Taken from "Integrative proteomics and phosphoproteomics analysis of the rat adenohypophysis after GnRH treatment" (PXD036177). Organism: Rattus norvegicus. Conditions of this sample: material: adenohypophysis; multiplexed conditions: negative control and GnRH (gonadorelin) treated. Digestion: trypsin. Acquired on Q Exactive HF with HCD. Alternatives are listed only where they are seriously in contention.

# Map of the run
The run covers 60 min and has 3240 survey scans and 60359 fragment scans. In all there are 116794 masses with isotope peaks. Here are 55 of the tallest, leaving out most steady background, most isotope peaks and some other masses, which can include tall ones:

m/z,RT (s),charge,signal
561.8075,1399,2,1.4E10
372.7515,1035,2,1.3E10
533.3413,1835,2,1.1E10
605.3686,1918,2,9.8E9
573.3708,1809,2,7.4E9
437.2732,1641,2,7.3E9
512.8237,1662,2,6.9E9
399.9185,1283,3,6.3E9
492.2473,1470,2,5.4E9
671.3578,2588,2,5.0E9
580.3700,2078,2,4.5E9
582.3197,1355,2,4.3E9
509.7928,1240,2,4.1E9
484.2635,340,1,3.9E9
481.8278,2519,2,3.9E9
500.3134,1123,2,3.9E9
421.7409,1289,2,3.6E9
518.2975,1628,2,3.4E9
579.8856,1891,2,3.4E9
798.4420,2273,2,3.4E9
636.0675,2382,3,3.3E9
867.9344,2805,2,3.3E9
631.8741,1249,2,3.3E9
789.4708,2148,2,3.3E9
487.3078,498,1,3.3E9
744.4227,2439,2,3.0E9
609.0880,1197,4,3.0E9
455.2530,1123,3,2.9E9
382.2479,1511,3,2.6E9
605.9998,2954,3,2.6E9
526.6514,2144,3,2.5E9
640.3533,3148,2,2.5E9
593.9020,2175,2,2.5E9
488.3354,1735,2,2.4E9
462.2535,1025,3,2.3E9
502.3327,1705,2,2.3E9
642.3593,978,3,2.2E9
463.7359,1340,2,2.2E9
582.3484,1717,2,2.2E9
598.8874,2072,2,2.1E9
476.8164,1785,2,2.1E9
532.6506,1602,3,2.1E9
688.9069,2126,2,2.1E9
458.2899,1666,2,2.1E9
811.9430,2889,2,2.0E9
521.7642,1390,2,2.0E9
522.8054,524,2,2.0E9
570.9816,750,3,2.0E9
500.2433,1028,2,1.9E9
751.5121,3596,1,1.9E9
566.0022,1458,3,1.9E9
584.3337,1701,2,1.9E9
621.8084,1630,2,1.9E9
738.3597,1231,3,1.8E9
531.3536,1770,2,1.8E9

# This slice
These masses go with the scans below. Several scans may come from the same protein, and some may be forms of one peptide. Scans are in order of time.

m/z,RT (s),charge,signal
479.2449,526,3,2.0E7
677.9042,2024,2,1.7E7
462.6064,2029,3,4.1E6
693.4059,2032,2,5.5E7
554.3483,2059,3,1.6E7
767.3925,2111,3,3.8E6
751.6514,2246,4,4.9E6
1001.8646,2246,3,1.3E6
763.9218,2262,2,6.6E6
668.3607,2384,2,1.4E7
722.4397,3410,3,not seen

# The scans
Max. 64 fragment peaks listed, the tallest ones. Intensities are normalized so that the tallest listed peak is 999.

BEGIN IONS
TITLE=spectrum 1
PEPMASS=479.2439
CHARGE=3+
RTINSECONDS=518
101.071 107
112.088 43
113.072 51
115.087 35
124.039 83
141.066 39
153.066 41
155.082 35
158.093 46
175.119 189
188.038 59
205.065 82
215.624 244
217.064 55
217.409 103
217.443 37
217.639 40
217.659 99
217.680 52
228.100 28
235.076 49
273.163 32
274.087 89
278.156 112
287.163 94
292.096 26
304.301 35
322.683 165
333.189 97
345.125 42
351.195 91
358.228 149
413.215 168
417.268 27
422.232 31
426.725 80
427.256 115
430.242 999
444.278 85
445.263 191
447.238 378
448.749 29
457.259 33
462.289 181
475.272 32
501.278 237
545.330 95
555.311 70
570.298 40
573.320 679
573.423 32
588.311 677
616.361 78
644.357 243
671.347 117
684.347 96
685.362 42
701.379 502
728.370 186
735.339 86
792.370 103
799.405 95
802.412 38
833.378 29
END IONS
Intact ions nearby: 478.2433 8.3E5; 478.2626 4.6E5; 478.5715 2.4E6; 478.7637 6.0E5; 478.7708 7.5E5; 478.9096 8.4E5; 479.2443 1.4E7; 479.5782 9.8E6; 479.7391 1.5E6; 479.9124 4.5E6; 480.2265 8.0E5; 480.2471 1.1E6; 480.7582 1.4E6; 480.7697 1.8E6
First choice: [+229.1629]-GASQAGM[+15.9949]SAPGTR
Confidence: 0.99
Competing matches: none
From: Calponin-3 (Cnn3, P37397)
Annotation: 175.119 (y1); 333.189 (y3); 430.242 (y4); 215.624 (y4²⁺); 501.278 (y5); 588.311 (y6); 792.370 (y8); 358.228 (b2); 445.263 (b3); 573.320 (b4); 644.357 (b5); 701.379 (b6); 158.093 (y1-NH3); 413.215 (y4-NH3); 570.298 (y6-H2O); 671.347 (y7-CH4SO); 728.370 (y8-CH4SO); 799.405 (y9-CH4SO); 555.311 (b4-H2O); 684.347 (b6-NH3); 417.268 (a3); 616.361 (a5); 155.082 (int. PG); 205.065 (int. GM[+15.9949]); 217.064 (int. M[+15.9949]S-H2O); 235.076 (int. M[+15.9949]S); 274.087 (int. GM[+15.9949]S-H2O); 292.096 (int. GM[+15.9949]S); 101.071 (imm Q); 112.088 (imm R-NH3)

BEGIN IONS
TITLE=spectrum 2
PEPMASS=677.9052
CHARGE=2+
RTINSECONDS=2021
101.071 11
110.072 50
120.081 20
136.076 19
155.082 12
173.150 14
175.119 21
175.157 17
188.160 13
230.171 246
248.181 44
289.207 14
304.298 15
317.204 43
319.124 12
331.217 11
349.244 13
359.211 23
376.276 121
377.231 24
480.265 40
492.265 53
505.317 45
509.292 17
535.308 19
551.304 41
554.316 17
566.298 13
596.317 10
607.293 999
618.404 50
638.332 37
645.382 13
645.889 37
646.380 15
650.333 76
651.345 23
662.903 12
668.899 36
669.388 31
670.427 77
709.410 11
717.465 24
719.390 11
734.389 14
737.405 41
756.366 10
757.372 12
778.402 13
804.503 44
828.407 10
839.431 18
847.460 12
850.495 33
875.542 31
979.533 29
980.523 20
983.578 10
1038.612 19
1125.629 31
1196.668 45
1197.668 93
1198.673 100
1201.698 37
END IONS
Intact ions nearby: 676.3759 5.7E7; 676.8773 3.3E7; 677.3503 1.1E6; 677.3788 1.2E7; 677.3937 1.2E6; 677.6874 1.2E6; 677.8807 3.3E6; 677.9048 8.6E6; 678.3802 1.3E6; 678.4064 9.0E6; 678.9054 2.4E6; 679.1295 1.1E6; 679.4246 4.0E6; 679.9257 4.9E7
First choice: [+229.1629]-SYASVIEK[+229.1629]
Confidence: 0.99
Competing matches: none
From: DOP1 leucine zipper like protein B (Dop1b, A0ABK0LFK5)
Annotation: 376.276 (y1); 505.317 (y2); 618.404 (y3); 717.465 (y4); 804.503 (y5); 875.542 (y6); 1038.612 (y7); 317.204 (b1); 480.265 (b2); 551.304 (b3); 638.332 (b4); 737.405 (b5); 850.495 (b6); 979.533 (b7); 719.390 (b5-H2O); 289.207 (a1); 709.410 (a5); 668.899 (parent-H2O²⁺); 669.388 (parent-NH3²⁺); 136.076 (imm Y); 230.171 (whole tag)

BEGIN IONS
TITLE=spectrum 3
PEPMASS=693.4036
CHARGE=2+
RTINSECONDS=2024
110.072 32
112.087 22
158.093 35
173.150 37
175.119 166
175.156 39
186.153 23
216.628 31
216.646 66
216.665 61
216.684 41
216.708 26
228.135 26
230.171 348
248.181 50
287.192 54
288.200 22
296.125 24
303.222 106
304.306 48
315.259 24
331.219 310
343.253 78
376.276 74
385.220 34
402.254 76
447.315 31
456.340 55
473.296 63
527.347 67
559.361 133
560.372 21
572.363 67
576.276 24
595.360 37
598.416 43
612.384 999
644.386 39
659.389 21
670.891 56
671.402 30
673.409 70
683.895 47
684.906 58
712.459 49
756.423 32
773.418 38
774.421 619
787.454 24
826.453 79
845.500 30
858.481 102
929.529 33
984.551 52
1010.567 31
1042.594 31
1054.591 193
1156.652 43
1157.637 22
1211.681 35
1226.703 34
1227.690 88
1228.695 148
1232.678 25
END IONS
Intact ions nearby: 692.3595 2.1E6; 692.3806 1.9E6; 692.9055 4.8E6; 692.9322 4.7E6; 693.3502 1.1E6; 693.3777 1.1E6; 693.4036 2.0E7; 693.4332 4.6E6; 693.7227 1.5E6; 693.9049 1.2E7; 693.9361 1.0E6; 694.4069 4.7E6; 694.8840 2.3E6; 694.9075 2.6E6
First choice: [+229.1629]-TAAVSDPINLR
Confidence: 0.99
Competing matches: none
From: DOP1 leucine zipper like protein B (Dop1b, A0ABK0LFK5)
Annotation: 175.119 (y1); 288.200 (y2); 612.384 (y5); 331.219 (b1); 402.254 (b2); 473.296 (b3); 572.363 (b4); 659.389 (b5); 774.421 (b6); 984.551 (b8); 1211.681 (b10); 158.093 (y1-NH3); 385.220 (y3-NH3); 595.360 (y5-NH3); 756.423 (b6-H2O); 303.222 (a1); 228.135 (int. IN); 112.087 (imm R-NH3); 230.171 (whole tag)
Further peaks fit a co-eluting peptide: [+229.1629]-ILAANPEAK[+229.1629], charge 2, m/z 692.93; its peaks: 376.276 (y1); 447.315 (y2); 456.340 (b2); 598.416 (b4); 673.409 (y4); 712.459 (b5); 787.454 (y5); 929.529 (y7)

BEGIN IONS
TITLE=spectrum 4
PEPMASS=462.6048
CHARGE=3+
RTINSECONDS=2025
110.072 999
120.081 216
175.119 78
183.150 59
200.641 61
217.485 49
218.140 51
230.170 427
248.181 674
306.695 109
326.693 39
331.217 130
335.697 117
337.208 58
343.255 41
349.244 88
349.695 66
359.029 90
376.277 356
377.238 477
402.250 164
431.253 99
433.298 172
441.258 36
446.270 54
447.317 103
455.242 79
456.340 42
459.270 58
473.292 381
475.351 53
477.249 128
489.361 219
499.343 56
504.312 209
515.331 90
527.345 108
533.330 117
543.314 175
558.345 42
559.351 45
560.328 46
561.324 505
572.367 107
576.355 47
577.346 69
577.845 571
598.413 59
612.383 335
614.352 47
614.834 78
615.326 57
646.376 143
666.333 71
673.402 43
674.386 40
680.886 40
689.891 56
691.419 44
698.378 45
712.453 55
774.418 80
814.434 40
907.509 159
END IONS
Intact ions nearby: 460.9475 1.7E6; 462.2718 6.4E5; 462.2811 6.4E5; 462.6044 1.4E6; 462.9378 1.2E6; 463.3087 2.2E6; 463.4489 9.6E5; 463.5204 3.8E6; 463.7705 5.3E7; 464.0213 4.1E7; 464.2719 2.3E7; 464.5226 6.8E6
The same neutral mass as scan 3, in a different charge state and at about the same time. Shared peaks include that scan's b1, b2, b3, b4, b6, y1 and y5.
First choice: [+229.1629]-TAAVSDPINLR
Confidence: 0.99
Competing matches: none
From: DOP1 leucine zipper like protein B (Dop1b, A0ABK0LFK5)
Annotation: 175.119 (y1); 515.331 (y4); 612.383 (y5); 306.695 (y5²⁺); 814.434 (y7); 331.217 (b1); 402.250 (b2); 473.292 (b3); 572.367 (b4); 774.418 (b6); 230.170 (whole tag)

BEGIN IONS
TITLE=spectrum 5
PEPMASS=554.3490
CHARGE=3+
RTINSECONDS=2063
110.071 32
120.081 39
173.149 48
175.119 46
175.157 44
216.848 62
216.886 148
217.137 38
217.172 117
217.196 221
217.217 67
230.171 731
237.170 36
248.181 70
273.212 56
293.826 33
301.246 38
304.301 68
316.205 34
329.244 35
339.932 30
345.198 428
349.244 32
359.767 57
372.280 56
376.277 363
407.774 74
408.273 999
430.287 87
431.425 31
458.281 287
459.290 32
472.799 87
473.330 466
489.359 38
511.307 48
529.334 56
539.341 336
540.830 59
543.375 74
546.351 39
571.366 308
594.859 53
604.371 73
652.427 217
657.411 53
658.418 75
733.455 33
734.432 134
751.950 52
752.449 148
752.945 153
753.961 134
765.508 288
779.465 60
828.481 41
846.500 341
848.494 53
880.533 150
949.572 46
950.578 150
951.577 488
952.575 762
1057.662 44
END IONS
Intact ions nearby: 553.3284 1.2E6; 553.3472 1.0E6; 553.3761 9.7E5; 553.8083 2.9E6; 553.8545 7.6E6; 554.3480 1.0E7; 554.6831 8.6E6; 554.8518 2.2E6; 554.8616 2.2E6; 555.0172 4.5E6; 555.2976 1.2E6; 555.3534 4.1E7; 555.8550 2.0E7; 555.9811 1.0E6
First choice: [+229.1629]-K[+229.1629]IN[+0.9840]ELMPK[+229.1629]
Confidence: 0.95
Competing matches: none
From: Mesencephalic astrocyte-derived neurotrophic factor (Manf, P0C5H9)
Annotation: 376.277 (y1); 473.330 (y2); 237.170 (y2²⁺); 604.371 (y3); 846.500 (y5); 408.273 (b3²⁺); 472.799 (b4²⁺); 1057.662 (b5); 529.334 (b5²⁺); 594.859 (b6²⁺); 828.481 (y5-H2O); 230.171 (whole tag)

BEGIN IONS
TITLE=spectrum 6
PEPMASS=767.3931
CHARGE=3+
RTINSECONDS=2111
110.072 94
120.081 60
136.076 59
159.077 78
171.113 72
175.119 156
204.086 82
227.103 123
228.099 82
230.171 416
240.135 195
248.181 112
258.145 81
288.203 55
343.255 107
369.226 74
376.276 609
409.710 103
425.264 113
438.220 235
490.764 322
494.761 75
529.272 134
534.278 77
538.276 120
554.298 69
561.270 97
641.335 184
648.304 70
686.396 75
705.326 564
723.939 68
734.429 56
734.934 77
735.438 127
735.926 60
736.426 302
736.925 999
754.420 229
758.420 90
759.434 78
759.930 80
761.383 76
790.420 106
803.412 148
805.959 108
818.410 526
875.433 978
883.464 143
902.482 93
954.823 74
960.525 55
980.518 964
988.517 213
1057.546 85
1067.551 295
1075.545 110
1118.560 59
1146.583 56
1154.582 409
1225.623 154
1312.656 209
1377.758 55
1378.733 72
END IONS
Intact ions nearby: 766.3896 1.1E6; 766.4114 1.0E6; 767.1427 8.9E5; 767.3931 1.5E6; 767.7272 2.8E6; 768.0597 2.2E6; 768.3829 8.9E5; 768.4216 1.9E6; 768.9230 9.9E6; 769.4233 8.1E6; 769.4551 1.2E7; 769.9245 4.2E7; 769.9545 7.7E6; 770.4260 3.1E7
First choice: [+229.1629]-SEDSGIGLSASSPELSEHLR
Confidence: 0.99
Competing matches: none
From: DOP1 leucine zipper like protein B (Dop1b, A0ABK0LFK5)
Annotation: 175.119 (y1); 288.203 (y2); 425.264 (y3); 641.335 (y5); 754.420 (y6); 883.464 (y7); 980.518 (y8); 490.764 (y8²⁺); 1067.551 (y9); 534.278 (y9²⁺); 1154.582 (y10); 1225.623 (y11); 1312.656 (y12); 561.270 (b3); 648.304 (b4); 705.326 (b5); 818.410 (b6); 875.433 (b7); 988.517 (b8); 1075.545 (b9); 1146.583 (b10); 1057.546 (b9-H2O); 790.420 (a6); 960.525 (a8); 761.383 (parent-H2O³⁺); 159.077 (int. SA); 171.113 (int. GI); 227.103 (int. PE); 240.135 (int. SGI-H2O); 258.145 (int. SGI); 110.072 (imm H); 230.171 (whole tag)

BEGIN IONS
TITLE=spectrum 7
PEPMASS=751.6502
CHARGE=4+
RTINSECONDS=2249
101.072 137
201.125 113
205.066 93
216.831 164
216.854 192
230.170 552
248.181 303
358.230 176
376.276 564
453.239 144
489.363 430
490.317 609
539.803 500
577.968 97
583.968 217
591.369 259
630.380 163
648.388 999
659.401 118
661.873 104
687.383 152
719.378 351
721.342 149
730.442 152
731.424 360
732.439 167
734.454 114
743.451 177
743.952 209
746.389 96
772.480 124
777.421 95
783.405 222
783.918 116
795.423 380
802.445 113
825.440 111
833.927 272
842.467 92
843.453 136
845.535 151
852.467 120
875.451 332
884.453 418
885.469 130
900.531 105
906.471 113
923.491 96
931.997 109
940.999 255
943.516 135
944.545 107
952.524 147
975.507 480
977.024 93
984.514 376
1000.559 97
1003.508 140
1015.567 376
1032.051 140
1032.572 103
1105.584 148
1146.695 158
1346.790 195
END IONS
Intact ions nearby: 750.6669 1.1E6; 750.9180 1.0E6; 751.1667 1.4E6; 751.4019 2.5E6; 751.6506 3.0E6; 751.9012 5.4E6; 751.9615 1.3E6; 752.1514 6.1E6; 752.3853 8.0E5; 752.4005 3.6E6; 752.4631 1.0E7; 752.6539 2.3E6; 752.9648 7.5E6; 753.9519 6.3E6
First choice: [+229.1629]-M[+15.9949]QTDK[+229.1629]PFDQTTISLQM[+15.9949]GTNK[+229.1629]
Confidence: 0.99
Competing matches: none
From: Calponin-3 (Cnn3, P37397)
Annotation: 376.276 (y1); 490.317 (y2); 591.369 (y3); 648.388 (y4); 795.423 (y5); 923.491 (y6); 783.918 (y12²⁺); 721.342 (b4); 539.803 (b5²⁺); 661.873 (b7²⁺); 719.378 (b8²⁺); 783.405 (b9²⁺); 833.927 (b10²⁺); 884.453 (b11²⁺); 940.999 (b12²⁺); 984.514 (b13²⁺); 630.380 (y4-H2O); 731.424 (y5-CH4SO); 777.421 (y5-H2O); 906.471 (y6-NH3); 453.239 (y6-H2O²⁺); 1105.584 (y8-H2O); 875.451 (b11-H2O²⁺); 931.997 (b12-H2O²⁺); 975.507 (b13-H2O²⁺); 1032.051 (b14-H2O²⁺); 201.125 (int. IS); 205.066 (int. M[+15.9949]G); 101.072 (imm Q); 230.170 (whole tag)
Further peaks fit a co-eluting peptide: [+229.1629]-QTTVIQDLK[+229.1629], charge 2, m/z 752.46; its peaks: 489.363 (y2); 772.480 (b5); 845.535 (y5); 900.531 (b6); 1015.567 (b7); 1146.695 (y8)

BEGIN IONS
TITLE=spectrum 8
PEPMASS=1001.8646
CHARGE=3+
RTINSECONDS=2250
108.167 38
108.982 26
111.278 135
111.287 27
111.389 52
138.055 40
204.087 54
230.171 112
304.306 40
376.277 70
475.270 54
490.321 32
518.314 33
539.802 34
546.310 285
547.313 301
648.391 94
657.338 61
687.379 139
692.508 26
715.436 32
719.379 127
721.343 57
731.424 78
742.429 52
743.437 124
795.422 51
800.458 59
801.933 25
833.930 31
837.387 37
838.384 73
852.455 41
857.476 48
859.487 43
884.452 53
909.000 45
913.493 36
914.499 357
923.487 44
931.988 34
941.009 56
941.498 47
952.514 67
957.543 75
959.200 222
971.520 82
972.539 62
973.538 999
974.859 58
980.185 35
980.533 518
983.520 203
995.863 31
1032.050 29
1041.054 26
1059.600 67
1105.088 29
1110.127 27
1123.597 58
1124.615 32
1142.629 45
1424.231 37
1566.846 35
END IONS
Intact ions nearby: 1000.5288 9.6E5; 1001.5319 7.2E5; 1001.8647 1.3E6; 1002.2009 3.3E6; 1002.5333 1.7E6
The same neutral mass as scan 7, at another charge and at about the same time. Shared peaks include scan 7's b10²⁺, b11²⁺, b12²⁺, y1, y2, y4, y5 and y6.
First choice: [+229.1629]-M[+15.9949]QTDK[+229.1629]PFDQTTISLQM[+15.9949]GTNK[+229.1629]
Confidence: 0.99
Competing matches: none
From: Calponin-3 (Cnn3, P37397)
Annotation: 376.277 (y1); 490.321 (y2); 648.391 (y4); 795.422 (y5); 923.487 (y6); 1123.597 (y8); 1566.846 (y12); 721.343 (b4); 539.802 (b5²⁺); 719.379 (b8²⁺); 833.930 (b10²⁺); 884.452 (b11²⁺); 941.009 (b12²⁺); 1041.054 (b14²⁺); 1105.088 (b15²⁺); 731.424 (y5-CH4SO); 859.487 (y6-CH4SO); 1059.600 (y8-CH4SO); 931.988 (b12-H2O²⁺); 1032.050 (b14-H2O²⁺); 980.533 (parent-CH4SO³⁺); 995.863 (parent-H2O³⁺); 230.171 (whole tag)

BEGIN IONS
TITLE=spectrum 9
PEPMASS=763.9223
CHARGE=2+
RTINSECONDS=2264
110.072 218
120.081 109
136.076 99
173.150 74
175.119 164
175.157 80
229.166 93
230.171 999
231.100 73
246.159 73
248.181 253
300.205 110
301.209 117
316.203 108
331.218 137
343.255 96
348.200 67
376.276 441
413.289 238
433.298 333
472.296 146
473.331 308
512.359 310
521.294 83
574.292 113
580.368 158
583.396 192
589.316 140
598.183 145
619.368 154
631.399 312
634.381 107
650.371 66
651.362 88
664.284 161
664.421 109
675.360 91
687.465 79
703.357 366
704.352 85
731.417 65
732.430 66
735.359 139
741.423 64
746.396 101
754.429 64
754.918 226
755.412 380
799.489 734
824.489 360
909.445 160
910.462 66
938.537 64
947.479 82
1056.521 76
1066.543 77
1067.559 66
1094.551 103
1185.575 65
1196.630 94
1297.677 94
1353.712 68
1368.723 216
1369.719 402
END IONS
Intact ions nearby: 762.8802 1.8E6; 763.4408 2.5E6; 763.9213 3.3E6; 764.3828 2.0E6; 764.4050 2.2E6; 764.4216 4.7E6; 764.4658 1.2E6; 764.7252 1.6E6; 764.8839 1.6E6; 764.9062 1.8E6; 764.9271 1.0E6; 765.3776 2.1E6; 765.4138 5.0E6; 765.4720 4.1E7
First choice: [+229.1629]-TSGNNPFFGK[+229.1629]
Confidence: 0.99
Competing matches: none
From: DOP1 leucine zipper like protein B (Dop1b, A0ABK0LFK5)
Annotation: 376.276 (y1); 433.298 (y2); 580.368 (y3); 824.489 (y5); 938.537 (y6); 1196.630 (y9); 331.218 (b1); 589.316 (b4); 703.357 (b5); 947.479 (b7); 1094.551 (b8); 675.360 (a5); 754.918 (parent-H2O²⁺); 755.412 (parent-NH3²⁺); 120.081 (imm F); 230.171 (whole tag)

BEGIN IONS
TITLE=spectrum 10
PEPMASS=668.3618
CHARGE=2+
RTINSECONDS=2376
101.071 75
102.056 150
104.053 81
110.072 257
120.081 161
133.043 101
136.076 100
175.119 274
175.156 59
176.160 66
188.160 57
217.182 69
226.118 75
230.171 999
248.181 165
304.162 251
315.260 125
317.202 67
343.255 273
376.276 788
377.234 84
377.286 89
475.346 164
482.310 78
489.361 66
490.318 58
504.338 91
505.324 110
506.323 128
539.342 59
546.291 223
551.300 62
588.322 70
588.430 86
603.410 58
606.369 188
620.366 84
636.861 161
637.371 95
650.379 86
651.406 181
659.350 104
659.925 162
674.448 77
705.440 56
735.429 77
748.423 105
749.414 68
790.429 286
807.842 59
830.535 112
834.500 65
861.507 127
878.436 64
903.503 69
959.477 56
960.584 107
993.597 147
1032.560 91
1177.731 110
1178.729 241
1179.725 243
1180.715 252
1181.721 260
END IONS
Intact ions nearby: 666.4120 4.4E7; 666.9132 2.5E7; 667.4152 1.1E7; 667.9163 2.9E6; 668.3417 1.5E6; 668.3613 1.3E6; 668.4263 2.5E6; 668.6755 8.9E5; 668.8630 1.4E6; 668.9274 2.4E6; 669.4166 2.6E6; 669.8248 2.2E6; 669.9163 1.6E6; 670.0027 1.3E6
First choice: [+229.1629]-FLNADLEER
Confidence: 0.99
Competing matches: none
From: DOP1 leucine zipper like protein B (Dop1b, A0ABK0LFK5)
Annotation: 175.119 (y1); 304.162 (y2); 546.291 (y4); 959.477 (y8); 377.234 (b1); 490.318 (b2); 790.429 (b5); 903.503 (b6); 1032.560 (b7); 659.350 (parent-H2O²⁺); 102.056 (imm E); 120.081 (imm F); 230.171 (whole tag)
Further peaks fit a co-eluting peptide: [+229.1629]-LYNQLVK[+229.1629], charge 2, m/z 668.43; its peaks: 376.276 (y1); 475.346 (y2); 588.430 (y3); 748.423 (b4); 830.535 (y5); 861.507 (b5); 993.597 (y6)

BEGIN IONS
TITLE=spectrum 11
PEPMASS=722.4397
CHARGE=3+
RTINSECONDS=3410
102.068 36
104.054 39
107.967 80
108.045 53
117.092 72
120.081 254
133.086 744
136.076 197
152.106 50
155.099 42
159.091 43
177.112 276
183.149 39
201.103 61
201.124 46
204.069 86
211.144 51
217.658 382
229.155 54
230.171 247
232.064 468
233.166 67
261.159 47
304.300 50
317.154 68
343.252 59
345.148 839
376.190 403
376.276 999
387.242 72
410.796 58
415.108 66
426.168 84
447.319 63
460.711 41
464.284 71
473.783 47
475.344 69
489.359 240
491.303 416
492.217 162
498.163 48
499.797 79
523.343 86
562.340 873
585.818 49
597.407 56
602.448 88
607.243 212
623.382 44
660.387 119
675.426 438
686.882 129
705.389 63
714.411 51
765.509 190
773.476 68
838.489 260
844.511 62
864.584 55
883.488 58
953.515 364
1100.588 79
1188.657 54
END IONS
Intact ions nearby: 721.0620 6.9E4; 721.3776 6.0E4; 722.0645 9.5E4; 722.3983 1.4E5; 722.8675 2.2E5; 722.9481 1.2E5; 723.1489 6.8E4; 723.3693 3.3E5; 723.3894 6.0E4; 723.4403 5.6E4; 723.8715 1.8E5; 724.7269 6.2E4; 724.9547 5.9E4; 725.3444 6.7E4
First choice: [+229.1629]-YPVAIATAGDLVYLLK[+229.1629]
Confidence: 0.99
Competing matches: none
From: F-box/WD repeat-containing protein 8 (Fbxw8, P0DL28)
Annotation: 376.276 (y1); 489.359 (y2); 602.448 (y3); 765.509 (y4); 864.584 (y5); 660.387 (b4); 773.476 (b5); 844.511 (b6); 1188.657 (b10); 136.076 (imm Y); 230.171 (whole tag)

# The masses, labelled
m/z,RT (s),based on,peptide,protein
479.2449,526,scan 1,[+229.1629]-GASQAGM[+15.9949]SAPGTR,Cnn3
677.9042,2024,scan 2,[+229.1629]-SYASVIEK[+229.1629],Dop1b
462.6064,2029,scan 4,[+229.1629]-TAAVSDPINLR,Dop1b
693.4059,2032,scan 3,[+229.1629]-TAAVSDPINLR,Dop1b
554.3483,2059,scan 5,[+229.1629]-K[+229.1629]IN[+0.9840]ELMPK[+229.1629],Manf
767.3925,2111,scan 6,[+229.1629]-SEDSGIGLSASSPELSEHLR,Dop1b
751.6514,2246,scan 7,[+229.1629]-M[+15.9949]QTDK[+229.1629]PFDQTTISLQM[+15.9949]GTNK[+229.1629],Cnn3
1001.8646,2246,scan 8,[+229.1629]-M[+15.9949]QTDK[+229.1629]PFDQTTISLQM[+15.9949]GTNK[+229.1629],Cnn3
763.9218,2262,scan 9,[+229.1629]-TSGNNPFFGK[+229.1629],Dop1b
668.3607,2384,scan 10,[+229.1629]-FLNADLEER,Dop1b
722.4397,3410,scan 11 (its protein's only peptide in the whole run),[+229.1629]-YPVAIATAGDLVYLLK[+229.1629],Fbxw8 (rests on one peptide)

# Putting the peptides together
- Scans 1, 7 and 8: 2 peptides of Calponin-3 (Cnn3, P37397). These scans cover residues 193-225 of its 330 residues.
- Scans 2, 3, 4, 6, 9 and 10: 5 peptides of DOP1 leucine zipper like protein B (Dop1b, A0ABK0LFK5). These scans cover residues 16-23, 348-356, 585-604, 837-846 and 1602-1612 of its 2306 residues.